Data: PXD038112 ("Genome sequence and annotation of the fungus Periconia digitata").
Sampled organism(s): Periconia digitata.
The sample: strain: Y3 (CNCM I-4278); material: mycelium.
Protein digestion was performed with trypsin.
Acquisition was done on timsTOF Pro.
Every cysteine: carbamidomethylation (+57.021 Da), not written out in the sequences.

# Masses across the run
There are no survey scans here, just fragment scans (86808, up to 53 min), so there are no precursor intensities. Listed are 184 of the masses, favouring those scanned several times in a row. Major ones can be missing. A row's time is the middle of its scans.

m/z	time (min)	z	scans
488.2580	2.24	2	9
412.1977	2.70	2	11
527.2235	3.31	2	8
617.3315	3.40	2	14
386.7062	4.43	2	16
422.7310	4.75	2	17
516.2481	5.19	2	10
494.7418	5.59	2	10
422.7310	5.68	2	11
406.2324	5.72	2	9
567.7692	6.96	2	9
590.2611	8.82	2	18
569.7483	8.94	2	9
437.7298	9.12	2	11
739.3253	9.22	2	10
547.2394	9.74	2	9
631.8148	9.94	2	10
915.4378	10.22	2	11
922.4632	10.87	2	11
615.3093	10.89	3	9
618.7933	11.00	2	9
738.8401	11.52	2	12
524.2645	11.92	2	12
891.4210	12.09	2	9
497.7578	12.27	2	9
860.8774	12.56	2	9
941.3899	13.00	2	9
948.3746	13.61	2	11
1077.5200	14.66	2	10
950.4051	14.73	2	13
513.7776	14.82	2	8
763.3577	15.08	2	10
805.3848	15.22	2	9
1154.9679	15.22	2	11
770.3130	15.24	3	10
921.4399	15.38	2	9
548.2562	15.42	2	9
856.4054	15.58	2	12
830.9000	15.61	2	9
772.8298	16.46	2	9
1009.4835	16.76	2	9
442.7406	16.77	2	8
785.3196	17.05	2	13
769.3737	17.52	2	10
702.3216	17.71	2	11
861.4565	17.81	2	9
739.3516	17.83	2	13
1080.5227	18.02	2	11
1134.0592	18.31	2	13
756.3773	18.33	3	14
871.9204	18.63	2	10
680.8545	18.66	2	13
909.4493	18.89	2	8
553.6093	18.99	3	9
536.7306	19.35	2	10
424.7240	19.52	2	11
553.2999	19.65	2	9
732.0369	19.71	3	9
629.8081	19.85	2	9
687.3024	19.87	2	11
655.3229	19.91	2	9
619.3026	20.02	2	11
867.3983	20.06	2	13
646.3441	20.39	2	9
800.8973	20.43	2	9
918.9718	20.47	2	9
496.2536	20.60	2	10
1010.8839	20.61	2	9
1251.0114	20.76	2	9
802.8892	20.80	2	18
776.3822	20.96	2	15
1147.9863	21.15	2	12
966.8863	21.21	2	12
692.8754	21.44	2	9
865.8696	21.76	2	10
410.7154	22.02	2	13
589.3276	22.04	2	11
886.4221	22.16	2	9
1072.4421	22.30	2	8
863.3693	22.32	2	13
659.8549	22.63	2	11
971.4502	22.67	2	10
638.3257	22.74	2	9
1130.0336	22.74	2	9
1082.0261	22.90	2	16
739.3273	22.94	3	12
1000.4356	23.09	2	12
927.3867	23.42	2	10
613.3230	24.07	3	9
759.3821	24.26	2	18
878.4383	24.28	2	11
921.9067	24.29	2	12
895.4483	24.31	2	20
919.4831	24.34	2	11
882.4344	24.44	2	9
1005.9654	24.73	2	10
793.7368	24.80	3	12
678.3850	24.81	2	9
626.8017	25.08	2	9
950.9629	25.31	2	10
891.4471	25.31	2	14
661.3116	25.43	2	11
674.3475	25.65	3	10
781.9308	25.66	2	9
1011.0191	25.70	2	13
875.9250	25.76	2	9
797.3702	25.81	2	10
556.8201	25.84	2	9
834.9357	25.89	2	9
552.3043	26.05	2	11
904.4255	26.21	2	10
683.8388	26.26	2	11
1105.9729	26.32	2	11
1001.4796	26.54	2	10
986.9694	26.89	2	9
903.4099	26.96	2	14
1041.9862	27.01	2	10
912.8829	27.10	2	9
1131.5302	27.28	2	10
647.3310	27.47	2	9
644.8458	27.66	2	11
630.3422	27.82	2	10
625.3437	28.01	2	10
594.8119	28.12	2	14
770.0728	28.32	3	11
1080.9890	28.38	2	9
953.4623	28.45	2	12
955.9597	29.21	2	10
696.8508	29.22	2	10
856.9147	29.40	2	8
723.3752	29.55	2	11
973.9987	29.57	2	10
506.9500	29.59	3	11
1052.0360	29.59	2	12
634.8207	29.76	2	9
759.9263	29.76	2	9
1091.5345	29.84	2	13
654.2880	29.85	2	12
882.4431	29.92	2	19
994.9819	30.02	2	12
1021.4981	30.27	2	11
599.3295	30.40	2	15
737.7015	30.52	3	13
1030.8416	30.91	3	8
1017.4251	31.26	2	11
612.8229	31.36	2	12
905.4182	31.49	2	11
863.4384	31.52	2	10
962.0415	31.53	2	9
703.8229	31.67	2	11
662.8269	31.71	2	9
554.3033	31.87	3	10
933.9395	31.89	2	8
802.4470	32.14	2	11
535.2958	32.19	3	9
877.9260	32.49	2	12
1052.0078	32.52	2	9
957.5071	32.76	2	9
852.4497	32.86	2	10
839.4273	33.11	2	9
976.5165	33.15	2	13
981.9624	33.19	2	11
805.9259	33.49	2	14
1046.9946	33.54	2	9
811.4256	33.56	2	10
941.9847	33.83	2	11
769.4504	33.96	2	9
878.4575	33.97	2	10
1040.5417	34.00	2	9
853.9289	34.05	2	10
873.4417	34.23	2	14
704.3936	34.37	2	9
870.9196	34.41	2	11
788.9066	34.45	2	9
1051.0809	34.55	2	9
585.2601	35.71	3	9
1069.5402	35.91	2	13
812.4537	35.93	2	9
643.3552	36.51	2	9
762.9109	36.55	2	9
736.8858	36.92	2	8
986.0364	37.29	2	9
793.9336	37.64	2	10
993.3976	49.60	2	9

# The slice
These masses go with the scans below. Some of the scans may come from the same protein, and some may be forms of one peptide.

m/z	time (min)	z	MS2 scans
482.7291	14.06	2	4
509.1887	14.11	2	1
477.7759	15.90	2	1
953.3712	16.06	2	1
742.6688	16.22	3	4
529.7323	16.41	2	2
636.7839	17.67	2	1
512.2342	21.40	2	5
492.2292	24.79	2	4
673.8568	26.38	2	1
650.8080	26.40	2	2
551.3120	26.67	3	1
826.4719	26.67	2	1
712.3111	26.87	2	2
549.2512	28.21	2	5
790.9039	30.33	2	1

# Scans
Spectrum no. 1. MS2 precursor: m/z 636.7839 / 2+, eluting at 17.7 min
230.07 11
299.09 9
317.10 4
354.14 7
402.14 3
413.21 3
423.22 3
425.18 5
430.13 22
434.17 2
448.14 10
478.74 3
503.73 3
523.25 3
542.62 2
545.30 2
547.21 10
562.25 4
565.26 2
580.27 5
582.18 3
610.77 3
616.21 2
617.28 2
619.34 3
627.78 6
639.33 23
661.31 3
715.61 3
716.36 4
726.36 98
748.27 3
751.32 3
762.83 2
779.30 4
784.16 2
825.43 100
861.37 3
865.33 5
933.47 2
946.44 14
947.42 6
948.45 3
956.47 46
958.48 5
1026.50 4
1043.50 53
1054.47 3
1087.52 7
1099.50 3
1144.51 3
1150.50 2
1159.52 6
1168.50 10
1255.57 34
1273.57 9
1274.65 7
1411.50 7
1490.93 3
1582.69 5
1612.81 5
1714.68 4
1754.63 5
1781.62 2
Sequence: NDSMVSYETVK (99%)
From: Heavy metal tolerance protein (PDIGIT_LOCUS8000, A0A9W4XRK0)
Ions assigned:
y7 825.43
y6 726.36
y9 1043.50
y8 956.47
y5 639.33
b4-H2O 430.13
b2 230.07
b4 448.14
b5 547.21
b3-H2O 299.09
prec-H2O++ 627.78
b7-H2O 779.30
y8++ 478.74
y7++ 413.21

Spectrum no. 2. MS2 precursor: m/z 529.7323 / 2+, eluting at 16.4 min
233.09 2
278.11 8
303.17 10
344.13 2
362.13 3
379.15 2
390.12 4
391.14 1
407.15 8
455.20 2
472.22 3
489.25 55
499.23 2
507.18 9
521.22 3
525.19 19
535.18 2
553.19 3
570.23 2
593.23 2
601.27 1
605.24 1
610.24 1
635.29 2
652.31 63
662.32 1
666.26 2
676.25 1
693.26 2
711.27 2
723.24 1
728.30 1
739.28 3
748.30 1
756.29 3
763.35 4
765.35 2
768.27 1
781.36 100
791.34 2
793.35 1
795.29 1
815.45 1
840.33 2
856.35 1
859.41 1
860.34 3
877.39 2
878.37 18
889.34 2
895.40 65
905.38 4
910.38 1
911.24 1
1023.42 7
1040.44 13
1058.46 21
Sequence: YNEYWGAR (99%)
From: Amino acid permease/ SLC12A domain-containing protein (PDIGIT_LOCUS15159, A0A9W4XSH6)
Ions assigned:
y6 781.36
y7 895.40
y5 652.31
y4 489.25
prec 1058.46
y7-NH3 878.37
y3 303.17
b3 407.15
b2 278.11
b3-NH3 390.12
y6-H2O 763.35
prec-NH3++ 521.22
b5 756.29
b4-NH3 553.19
y4-NH3 472.22
y7-H2O 877.39
a3 379.15
y5-NH3 635.29
b6-H2O 795.29
a5 728.30

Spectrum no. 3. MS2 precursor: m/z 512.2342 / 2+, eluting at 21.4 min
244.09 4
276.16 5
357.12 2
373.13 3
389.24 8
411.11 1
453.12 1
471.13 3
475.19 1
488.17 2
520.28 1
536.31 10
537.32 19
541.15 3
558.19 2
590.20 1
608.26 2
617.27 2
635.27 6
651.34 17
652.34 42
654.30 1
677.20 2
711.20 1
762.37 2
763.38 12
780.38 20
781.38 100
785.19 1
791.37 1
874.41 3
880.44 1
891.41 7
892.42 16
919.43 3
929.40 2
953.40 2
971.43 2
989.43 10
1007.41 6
Sequence: DQEDFLTR (99%)
From: Amino acid permease/ SLC12A domain-containing protein (PDIGIT_LOCUS15159, A0A9W4XSH6)
Ions assigned:
y6 780.38
y5 651.34
y4 536.31
y3 389.24
y7-NH3 891.41
y2 276.16
b2 244.09
b3 373.13
b4-NH3 471.13
y6-H2O 762.37
b4 488.17

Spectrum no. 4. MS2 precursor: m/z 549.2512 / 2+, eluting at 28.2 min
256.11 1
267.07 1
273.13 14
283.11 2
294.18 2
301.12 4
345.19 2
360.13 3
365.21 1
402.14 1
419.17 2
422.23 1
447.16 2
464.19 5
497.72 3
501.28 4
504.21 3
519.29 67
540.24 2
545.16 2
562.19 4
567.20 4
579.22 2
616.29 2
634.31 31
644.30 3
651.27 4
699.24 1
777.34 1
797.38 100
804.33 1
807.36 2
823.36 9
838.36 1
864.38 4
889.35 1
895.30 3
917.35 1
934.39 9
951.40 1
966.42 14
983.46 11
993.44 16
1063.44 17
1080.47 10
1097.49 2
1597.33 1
Sequence: NWYDPGAFK (99%)
From: Amino acid permease/ SLC12A domain-containing protein (PDIGIT_LOCUS15159, A0A9W4XSH6)
Ions assigned:
y7 797.38
y5 519.29
y6 634.31
a2 273.13
y8-NH3 966.42
y8 983.46
b3 464.19
b2 301.12
b4-NH3 562.19
y2 294.18
b4 579.22
b2-H2O 283.11
prec-H2O++ 540.24
prec 1097.49
b3-NH3 447.16
y3 365.21
b8 951.40
y4 422.23
b7 804.33

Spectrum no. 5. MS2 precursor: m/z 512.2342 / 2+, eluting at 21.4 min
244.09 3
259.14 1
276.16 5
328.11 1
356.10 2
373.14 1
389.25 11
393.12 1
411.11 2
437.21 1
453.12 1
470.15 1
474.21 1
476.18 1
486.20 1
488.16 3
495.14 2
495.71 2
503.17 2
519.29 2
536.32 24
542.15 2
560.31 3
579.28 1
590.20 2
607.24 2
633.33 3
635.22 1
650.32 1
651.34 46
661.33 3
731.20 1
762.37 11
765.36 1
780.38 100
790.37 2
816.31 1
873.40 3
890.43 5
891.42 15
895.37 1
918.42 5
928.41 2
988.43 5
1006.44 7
Same precursor as scan 3 and at about the same time. Shared peaks include that scan's b2, b3, b4, y2, y3, y4, y5 and y6.
Sequence: DQEDFLTR (99%)
From: Amino acid permease/ SLC12A domain-containing protein (PDIGIT_LOCUS15159, A0A9W4XSH6)
Ions assigned:
y6 780.38
y5 651.34
y4 536.32
y7-NH3 891.42
y3 389.25
y6-H2O 762.37
y2 276.16
y7-H2O 890.43
b2 244.09
b4 488.16
y5-H2O 633.33
y4-NH3 519.29
b4-H2O 470.15
b5 635.22
y2-NH3 259.14
b3 373.14

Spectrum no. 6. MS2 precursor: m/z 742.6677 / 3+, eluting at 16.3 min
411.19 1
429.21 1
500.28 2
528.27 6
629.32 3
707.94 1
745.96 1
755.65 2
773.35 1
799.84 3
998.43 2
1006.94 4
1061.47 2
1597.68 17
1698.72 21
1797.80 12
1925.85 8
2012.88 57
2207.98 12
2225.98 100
Sequence: NVSQVTPTGSSHEEPEGEWR (90%)
From: Amino acid permease/ SLC12A domain-containing protein (PDIGIT_LOCUS15159, A0A9W4XSH6)
Ions assigned:
prec 2225.98
y18 2012.88
y15 1698.72
y14 1597.68
y16 1797.80
y17 1925.85
b5 528.27
y18++ 1006.94
b6 629.32
y18-NH3++ 998.43
a5 500.28
b4 429.21
b4-H2O 411.19
y6 773.35

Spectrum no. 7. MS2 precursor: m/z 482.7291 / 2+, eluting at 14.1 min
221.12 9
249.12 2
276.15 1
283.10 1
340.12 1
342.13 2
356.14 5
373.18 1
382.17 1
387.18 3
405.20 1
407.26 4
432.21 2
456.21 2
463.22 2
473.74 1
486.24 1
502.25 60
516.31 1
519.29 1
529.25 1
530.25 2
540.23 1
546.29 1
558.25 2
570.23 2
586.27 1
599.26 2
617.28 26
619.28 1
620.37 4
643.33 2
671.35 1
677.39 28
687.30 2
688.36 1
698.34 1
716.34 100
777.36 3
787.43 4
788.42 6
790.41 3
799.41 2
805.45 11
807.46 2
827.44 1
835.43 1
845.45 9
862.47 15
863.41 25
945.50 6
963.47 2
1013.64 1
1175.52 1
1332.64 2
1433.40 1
Sequence: TFVDPEEK (99%)
From: Amino acid permease/ SLC12A domain-containing protein (PDIGIT_LOCUS15159, A0A9W4XSH6)
Ions assigned:
y6 716.34
y4 502.25
y5 617.28
y7 863.41
int(PEE) 356.14
y3-H2O 387.18
y7++ 432.21
b2 249.12
y5-H2O 599.26
b4 463.22
y2 276.15
y6-H2O 698.34
y3 405.20
Probable second peptide in the scan: TGQGNVFIK [z=2] - y3 407.26, y6 677.39, y7 805.45, y8 862.47

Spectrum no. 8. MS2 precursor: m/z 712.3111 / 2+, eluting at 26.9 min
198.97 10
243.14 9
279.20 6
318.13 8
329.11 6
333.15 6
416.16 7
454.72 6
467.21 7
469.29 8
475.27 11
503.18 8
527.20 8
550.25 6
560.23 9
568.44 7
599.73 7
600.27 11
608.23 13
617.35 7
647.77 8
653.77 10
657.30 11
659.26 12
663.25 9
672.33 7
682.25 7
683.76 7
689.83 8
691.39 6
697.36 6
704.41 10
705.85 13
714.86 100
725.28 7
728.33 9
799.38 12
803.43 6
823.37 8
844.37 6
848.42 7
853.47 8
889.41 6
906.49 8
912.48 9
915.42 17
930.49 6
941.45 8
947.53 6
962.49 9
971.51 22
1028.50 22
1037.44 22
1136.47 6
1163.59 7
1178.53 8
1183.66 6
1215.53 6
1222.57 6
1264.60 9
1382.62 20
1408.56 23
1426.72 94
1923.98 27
Sequence: YFNAEAYEFNR (60%)
From: Heavy metal tolerance protein (PDIGIT_LOCUS8000, A0A9W4XRK0), if the peptide is right
Ions assigned:
b5-NH3 608.23
y6 799.38
y5 728.33

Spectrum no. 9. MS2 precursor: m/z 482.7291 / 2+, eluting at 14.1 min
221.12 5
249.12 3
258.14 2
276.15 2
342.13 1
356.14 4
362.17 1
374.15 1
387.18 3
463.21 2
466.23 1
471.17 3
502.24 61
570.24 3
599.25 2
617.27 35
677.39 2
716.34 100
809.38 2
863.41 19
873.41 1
The same precursor as scan 7 and at about the same time. The peaks in common include scan 7's b2, b4, y2, y4, y5, y6 and y7.
Sequence: TFVDPEEK (99%)
From: Amino acid permease/ SLC12A domain-containing protein (PDIGIT_LOCUS15159, A0A9W4XSH6)
Ions assigned:
y6 716.34
y4 502.24
y5 617.27
y7 863.41
a2 221.12
int(DPEE) 471.17
b2 249.12
y3-H2O 387.18
y2 276.15
b4 463.21
y2-H2O 258.14
int(DPE) 342.13

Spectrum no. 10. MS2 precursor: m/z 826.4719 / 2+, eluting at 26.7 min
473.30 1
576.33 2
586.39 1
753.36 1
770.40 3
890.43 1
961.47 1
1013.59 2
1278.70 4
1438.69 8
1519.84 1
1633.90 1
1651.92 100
Sequence: LSTVTHADQILVLNK (90%)
From: Heavy metal tolerance protein (PDIGIT_LOCUS8000, A0A9W4XRK0)
Ions assigned:
b12 1278.70
y9 1013.59
y4 473.30
y5 586.39

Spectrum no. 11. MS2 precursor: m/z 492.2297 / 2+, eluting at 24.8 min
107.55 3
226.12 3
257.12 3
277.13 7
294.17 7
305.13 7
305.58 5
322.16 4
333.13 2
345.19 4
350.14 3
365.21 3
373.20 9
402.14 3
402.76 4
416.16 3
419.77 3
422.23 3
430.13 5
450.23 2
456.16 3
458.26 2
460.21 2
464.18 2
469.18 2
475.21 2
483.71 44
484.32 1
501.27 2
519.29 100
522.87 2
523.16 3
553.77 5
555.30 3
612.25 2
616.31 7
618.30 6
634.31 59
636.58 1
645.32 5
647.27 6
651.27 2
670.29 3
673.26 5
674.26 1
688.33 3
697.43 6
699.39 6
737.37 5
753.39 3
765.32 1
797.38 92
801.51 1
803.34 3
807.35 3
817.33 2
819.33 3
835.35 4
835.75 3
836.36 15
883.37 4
Relative to scan 4, this peptide measures about 114.04 Da lighter. The peaks in common include scan 4's y2, y3, y4, y5, y6 and y7. Shifted by that mass: scan 4's b3 to 350.14 (b2 here).
Sequence: WYDPGAFK (99%)
From: Amino acid permease/ SLC12A domain-containing protein (PDIGIT_LOCUS15159, A0A9W4XSH6)
Ions assigned:
y5 519.29
y7 797.38
y6 634.31
prec-NH3++ 483.71
y2 294.17
b7-H2O 819.33
y3 365.21
y4 422.23
b2 350.14

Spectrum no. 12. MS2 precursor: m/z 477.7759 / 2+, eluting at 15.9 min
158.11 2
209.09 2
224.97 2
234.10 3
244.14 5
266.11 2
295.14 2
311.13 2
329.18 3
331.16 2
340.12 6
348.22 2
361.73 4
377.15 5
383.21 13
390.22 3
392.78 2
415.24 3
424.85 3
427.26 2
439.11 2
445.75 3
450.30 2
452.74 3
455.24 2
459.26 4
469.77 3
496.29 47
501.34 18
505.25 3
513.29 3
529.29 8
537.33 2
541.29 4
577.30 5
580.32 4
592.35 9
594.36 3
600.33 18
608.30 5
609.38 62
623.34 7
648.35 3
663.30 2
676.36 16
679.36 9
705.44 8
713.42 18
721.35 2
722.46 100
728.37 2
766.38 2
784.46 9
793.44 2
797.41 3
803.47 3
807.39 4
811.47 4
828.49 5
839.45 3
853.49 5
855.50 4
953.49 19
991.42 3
Sequence: TMLIIAHR (99%)
From: Heavy metal tolerance protein (PDIGIT_LOCUS8000, A0A9W4XRK0)
Ions assigned:
y6 722.46
y5 609.38
y4 496.29
y3 383.21
y5-NH3 592.35
y6-NH3 705.44
y7 853.49
y6++ 361.73
b4 459.26
y7++ 427.26

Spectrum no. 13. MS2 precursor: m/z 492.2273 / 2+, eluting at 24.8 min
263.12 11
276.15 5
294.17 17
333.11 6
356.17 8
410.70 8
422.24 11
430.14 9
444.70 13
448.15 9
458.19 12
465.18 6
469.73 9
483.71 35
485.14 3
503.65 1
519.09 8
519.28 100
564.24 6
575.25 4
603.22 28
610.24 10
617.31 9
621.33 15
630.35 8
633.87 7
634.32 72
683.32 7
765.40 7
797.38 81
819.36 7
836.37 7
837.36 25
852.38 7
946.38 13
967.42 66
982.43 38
Same precursor as scan 11 and at about the same time. Shared peaks include that scan's y4, y5, y6 and y7.
Sequence: WYDPGAFK (99%)
From: Amino acid permease/ SLC12A domain-containing protein (PDIGIT_LOCUS15159, A0A9W4XSH6)
Ions assigned:
y5 519.28
y7 797.38
y6 634.32
prec-NH3++ 483.71
b7 837.36
y4 422.24
b7-H2O 819.36
b3 465.18

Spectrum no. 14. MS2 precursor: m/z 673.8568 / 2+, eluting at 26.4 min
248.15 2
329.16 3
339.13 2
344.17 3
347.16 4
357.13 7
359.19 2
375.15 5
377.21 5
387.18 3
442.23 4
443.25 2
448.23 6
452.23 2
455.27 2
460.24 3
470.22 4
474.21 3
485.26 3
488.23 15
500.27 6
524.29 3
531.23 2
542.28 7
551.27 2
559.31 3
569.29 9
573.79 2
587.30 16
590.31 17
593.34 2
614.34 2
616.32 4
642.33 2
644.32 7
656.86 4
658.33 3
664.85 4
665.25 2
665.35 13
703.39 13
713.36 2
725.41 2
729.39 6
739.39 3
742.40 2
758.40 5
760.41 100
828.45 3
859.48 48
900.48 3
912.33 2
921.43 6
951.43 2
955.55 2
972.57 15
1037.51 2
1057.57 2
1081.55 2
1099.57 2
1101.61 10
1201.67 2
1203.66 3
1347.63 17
Sequence: SGTELVGLAAAETK (99%)
From: Amino acid permease/ SLC12A domain-containing protein (PDIGIT_LOCUS15159, A0A9W4XSH6)
Ions assigned:
y8 760.41
y9 859.48
y6 590.31
b6 587.30
y10 972.57
b5 488.23
y7 703.39
prec-NH3++ 665.35
y11 1101.61
b6-H2O 569.29
b4-H2O 357.13
b7 644.32
y4 448.23
b4 375.15
y3 377.21
b5-H2O 470.22
a7 616.32
a4 347.16
prec-H2O++ 664.85
a6 559.31
b8-H2O 739.39
b9 828.45
a5 460.24
y3-H2O 359.19
int(TELV) 443.25
y8-H2O 742.40
b12 1099.57
b12-H2O 1081.55
y10-NH3 955.55

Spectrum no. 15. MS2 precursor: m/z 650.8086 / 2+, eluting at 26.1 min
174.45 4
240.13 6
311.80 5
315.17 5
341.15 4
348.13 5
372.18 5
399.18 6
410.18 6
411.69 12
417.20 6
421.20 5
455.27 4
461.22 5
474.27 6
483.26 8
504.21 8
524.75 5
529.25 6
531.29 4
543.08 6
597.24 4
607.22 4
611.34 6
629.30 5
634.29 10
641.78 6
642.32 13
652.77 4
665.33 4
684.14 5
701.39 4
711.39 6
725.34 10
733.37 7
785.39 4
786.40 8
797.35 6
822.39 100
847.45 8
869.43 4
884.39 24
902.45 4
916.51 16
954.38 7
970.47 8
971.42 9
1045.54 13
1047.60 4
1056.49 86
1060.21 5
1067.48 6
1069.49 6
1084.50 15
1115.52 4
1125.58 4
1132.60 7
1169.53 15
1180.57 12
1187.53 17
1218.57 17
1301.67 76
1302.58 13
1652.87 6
Sequence: IMSFPDQYATK (90%)
From: Heavy metal tolerance protein (PDIGIT_LOCUS8000, A0A9W4XRK0)
Ions assigned:
y7 822.39
y9 1056.49
y10 1187.53
y10-H2O 1169.53
y6 725.34
b4-H2O 461.22

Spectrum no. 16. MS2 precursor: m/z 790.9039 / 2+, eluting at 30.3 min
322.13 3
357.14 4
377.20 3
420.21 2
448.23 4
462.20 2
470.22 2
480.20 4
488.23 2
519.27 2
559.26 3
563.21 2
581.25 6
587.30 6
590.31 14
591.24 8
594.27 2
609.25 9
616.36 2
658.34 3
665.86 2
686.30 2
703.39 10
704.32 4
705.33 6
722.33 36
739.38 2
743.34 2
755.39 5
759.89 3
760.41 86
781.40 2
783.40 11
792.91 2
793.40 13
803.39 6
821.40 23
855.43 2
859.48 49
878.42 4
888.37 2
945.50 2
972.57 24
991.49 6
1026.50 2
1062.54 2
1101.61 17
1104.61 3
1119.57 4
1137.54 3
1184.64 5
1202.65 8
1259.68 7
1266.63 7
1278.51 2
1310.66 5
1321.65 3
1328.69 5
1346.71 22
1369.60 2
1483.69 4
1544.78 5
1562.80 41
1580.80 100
Compared with scan 14, this peptide measures about 234.09 Da heavier. Recurring here: that scan's y3, y4, y6, y7, y8, y9, y10 and y11. Moved by the same mass: that scan's b4 to 609.25 (b6 here), b5 to 722.33 (b7 here), b6 to 821.40 (b8 here), b7 to 878.42 (b9 here), b9 to 1062.54 (b11 here).
Sequence: AYSGTELVGLAAAETK (99%)
From: Amino acid permease/ SLC12A domain-containing protein (PDIGIT_LOCUS15159, A0A9W4XSH6)
Ions assigned:
prec 1580.80
y8 760.41
y9 859.48
b7 722.33
y10 972.57
b8 821.40
y14 1346.71
y11 1101.61
y6 590.31
a8 793.40
y7 703.39
b6 609.25
y12 1202.65
b6-H2O 591.24
y13 1259.68
a6 581.25
b8-H2O 803.39
b10 991.49
y14-H2O 1328.69
y15++ 755.39
y12-H2O 1184.64
y4 448.23
b5 480.20
b9 878.42
b7-H2O 704.32
b3 322.13
y3 377.20
y5 519.27
b5-H2O 462.20
b11 1062.54

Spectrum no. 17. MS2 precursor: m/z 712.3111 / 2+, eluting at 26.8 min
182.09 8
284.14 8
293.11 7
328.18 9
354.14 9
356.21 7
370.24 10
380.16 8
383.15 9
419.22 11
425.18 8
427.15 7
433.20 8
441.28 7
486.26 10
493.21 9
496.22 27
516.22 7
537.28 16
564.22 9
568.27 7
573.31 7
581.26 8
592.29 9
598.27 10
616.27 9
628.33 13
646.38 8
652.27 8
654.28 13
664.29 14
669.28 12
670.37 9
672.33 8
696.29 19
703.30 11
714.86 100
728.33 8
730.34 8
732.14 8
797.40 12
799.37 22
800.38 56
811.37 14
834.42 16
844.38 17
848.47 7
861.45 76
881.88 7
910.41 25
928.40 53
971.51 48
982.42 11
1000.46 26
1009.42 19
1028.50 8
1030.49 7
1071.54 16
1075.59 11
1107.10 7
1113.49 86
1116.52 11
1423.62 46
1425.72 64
Sequence: YFNAEAYEFNR (99%)
From: Heavy metal tolerance protein (PDIGIT_LOCUS8000, A0A9W4XRK0)
Ions assigned:
y9 1113.49
prec 1423.62
b4 496.22
y7-H2O 910.41
y6 799.37
b6 696.29
prec-H2O++ 703.30
y8-NH3 982.42
y5 728.33
b3 425.18

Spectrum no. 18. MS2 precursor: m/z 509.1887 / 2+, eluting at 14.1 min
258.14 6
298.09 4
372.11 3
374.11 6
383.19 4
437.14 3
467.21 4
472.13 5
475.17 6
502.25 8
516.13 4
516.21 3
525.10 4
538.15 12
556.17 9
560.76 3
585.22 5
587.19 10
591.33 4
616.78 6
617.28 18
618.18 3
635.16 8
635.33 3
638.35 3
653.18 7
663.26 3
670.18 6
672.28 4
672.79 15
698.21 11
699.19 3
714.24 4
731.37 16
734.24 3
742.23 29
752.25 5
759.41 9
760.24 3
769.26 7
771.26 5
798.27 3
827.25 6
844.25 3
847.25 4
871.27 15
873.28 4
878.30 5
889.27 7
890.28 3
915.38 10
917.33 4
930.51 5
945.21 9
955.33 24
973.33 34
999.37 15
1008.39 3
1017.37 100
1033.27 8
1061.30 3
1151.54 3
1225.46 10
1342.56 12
Sequence: TFVDPEEK with an iron(III) ion in place of three protons (+52.911 Da); the site is not settled (40%)
From: Amino acid permease/ SLC12A domain-containing protein (PDIGIT_LOCUS15159, A0A9W4XSH6), if the peptide is right
Ions assigned:
prec 1017.37
b6 742.23
b7 871.27
y4 502.25
y6 769.26
y5 670.18
y2-H2O 258.14
y6-NH3 752.25
b4 516.13

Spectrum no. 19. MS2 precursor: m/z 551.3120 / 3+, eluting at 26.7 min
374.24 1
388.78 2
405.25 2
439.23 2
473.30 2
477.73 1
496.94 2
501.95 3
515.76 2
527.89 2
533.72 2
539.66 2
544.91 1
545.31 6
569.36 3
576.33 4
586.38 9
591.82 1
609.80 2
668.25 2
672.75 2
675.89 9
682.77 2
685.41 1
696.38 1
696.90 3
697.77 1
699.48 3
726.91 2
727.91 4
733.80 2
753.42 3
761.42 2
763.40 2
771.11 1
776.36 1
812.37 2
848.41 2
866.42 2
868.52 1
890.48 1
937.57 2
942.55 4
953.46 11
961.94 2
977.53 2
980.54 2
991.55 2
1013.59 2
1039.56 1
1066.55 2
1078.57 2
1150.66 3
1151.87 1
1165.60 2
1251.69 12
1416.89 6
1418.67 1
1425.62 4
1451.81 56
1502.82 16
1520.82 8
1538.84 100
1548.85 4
The same neutral mass as scan 10, in a different charge state and at about the same time. Recurring here: that scan's y4, y5 and y9.
Sequence: LSTVTHADQILVLNK (99%)
From: Heavy metal tolerance protein (PDIGIT_LOCUS8000, A0A9W4XRK0)
Ions assigned:
y14 1538.84
y13 1451.81
y11 1251.69
b9 953.46
y12++ 675.89
y5 586.38
y14-H2O 1520.82
prec-H2O+++ 545.31
y8 942.55
y5-NH3 569.36
y6 699.48
y10 1150.66
b14++ 753.42
y14-NH3++ 761.42
b10 1066.55
y4 473.30
y9 1013.59
int(TVTH) 439.23
b13++ 696.38
y3 374.24

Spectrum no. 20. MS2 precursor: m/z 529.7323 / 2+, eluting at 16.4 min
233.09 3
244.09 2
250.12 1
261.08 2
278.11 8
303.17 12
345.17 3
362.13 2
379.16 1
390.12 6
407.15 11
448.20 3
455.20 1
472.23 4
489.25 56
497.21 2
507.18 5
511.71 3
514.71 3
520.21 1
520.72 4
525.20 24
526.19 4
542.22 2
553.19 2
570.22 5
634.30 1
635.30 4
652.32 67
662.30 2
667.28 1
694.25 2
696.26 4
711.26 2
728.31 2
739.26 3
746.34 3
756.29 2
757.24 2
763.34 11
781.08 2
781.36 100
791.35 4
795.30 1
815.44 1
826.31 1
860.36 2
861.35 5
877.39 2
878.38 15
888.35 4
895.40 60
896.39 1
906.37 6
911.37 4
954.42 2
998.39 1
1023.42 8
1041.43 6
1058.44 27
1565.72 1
Same precursor as scan 2 and at about the same time. Shared peaks include scan 2's b2, b3, b5, y3, y4, y5, y6 and y7.
Sequence: YNEYWGAR (99%)
From: Amino acid permease/ SLC12A domain-containing protein (PDIGIT_LOCUS15159, A0A9W4XSH6)
Ions assigned:
y6 781.36
y5 652.32
y7 895.40
y4 489.25
y7-NH3 878.38
y3 303.17
b3 407.15
y6-H2O 763.34
b2 278.11
b3-NH3 390.12
b4 570.22
y4-NH3 472.23
b5 756.29
a4 542.22
y7-H2O 877.39
b4-NH3 553.19
int(NE) 244.09
a3 379.16
b6-H2O 795.30
a2 250.12

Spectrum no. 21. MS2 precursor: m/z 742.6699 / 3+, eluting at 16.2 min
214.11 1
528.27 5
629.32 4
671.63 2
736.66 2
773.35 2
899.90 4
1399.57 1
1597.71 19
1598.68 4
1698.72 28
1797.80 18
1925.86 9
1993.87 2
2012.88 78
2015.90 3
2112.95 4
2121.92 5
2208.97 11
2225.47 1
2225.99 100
Same precursor as scan 6 and at about the same time. Shared peaks include that scan's b5, b6, y6, y15, y16, y17 and y18.
Sequence: NVSQVTPTGSSHEEPEGEWR (90%)
From: Amino acid permease/ SLC12A domain-containing protein (PDIGIT_LOCUS15159, A0A9W4XSH6)
Ions assigned:
prec 2225.99
y18 2012.88
y15 1698.72
y16 1797.80
y17 1925.86
b5 528.27
b6 629.32
prec-H2O+++ 736.66
y18+++ 671.63
y6 773.35
y12 1399.57
b2 214.11

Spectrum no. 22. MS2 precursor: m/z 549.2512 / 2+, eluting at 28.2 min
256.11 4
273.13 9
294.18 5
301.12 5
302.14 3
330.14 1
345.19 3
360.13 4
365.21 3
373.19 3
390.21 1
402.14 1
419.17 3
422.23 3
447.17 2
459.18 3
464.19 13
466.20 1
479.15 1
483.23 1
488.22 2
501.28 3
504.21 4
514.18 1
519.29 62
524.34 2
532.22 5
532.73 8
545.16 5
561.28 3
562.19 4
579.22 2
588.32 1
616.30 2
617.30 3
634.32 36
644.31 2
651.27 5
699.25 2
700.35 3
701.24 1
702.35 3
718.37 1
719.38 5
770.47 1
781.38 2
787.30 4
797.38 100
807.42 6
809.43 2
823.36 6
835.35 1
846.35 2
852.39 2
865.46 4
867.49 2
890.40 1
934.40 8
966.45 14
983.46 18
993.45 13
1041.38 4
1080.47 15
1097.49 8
The same precursor as scan 4 and at about the same time. Shared peaks include scan 4's b3, b4, y2, y4, y5, y6, y7 and y8.
Sequence: NWYDPGAFK (99%)
From: Amino acid permease/ SLC12A domain-containing protein (PDIGIT_LOCUS15159, A0A9W4XSH6)
Ions assigned:
y7 797.38
y5 519.29
y6 634.32
y8 983.46
b3 464.19
a2 273.13
prec 1097.49
y2 294.18
b7-NH3 787.30
b4-NH3 562.19
int(PGAF) 373.19
y4 422.23
b3-NH3 447.17
y6-H2O 616.30
b4 579.22
y8-H2O++ 483.23

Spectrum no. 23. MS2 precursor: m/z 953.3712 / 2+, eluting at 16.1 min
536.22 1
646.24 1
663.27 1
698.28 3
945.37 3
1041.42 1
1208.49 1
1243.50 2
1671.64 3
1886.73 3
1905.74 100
Sequence: YANQDASDEDVYEACR (90%)
From: Heavy metal tolerance protein (PDIGIT_LOCUS8000, A0A9W4XRK0)
Ions assigned:
prec 1905.74
y5 698.28
y14 1671.64
y10 1243.50
b11 1208.49
b6 663.27
b6-NH3 646.24
y8 1041.42

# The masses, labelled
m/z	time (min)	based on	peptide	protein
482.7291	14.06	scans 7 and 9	TFVDPEEK	Amino acid permease/ SLC12A domain-containing protein (A0A9W4XSH6)
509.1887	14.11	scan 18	TFVDPEEK with an iron(III) ion in place of three protons (+52.911 Da); the site is not settled (only a guess)	Amino acid permease/ SLC12A domain-containing protein (A0A9W4XSH6), if the peptide is right
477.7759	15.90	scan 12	TMLIIAHR	Heavy metal tolerance protein (A0A9W4XRK0)
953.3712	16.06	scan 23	YANQDASDEDVYEACR	Heavy metal tolerance protein (A0A9W4XRK0)
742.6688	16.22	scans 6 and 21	NVSQVTPTGSSHEEPEGEWR	Amino acid permease/ SLC12A domain-containing protein (A0A9W4XSH6)
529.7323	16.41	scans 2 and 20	YNEYWGAR	Amino acid permease/ SLC12A domain-containing protein (A0A9W4XSH6)
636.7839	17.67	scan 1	NDSMVSYETVK	Heavy metal tolerance protein (A0A9W4XRK0)
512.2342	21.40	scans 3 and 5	DQEDFLTR	Amino acid permease/ SLC12A domain-containing protein (A0A9W4XSH6)
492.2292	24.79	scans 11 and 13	WYDPGAFK	Amino acid permease/ SLC12A domain-containing protein (A0A9W4XSH6)
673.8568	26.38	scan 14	SGTELVGLAAAETK	Amino acid permease/ SLC12A domain-containing protein (A0A9W4XSH6)
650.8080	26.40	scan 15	IMSFPDQYATK	Heavy metal tolerance protein (A0A9W4XRK0)
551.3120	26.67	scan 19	LSTVTHADQILVLNK	Heavy metal tolerance protein (A0A9W4XRK0)
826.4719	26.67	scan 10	LSTVTHADQILVLNK	Heavy metal tolerance protein (A0A9W4XRK0)
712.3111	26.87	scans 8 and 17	YFNAEAYEFNR	Heavy metal tolerance protein (A0A9W4XRK0)
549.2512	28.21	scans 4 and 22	NWYDPGAFK	Amino acid permease/ SLC12A domain-containing protein (A0A9W4XSH6)
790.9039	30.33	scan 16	AYSGTELVGLAAAETK	Amino acid permease/ SLC12A domain-containing protein (A0A9W4XSH6)

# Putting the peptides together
- Scans 1, 10, 12, 15, 17, 19 and 23: 6 peptides of Heavy metal tolerance protein (PDIGIT_LOCUS8000, A0A9W4XRK0). These scans cover residues 525-546, 757-772, 780-790 and 848-870 of its 966 residues. Scan 8 may belong here too.
- Scans 2, 3, 4, 5, 6, 7, 9, 11, 13, 14, 16, 20, 21 and 22: 8 peptides of Amino acid permease/ SLC12A domain-containing protein (PDIGIT_LOCUS15159, A0A9W4XSH6). These scans cover residues 7-42, 234-250 and 266-281 of its 568 residues. Scan 18 may belong here too.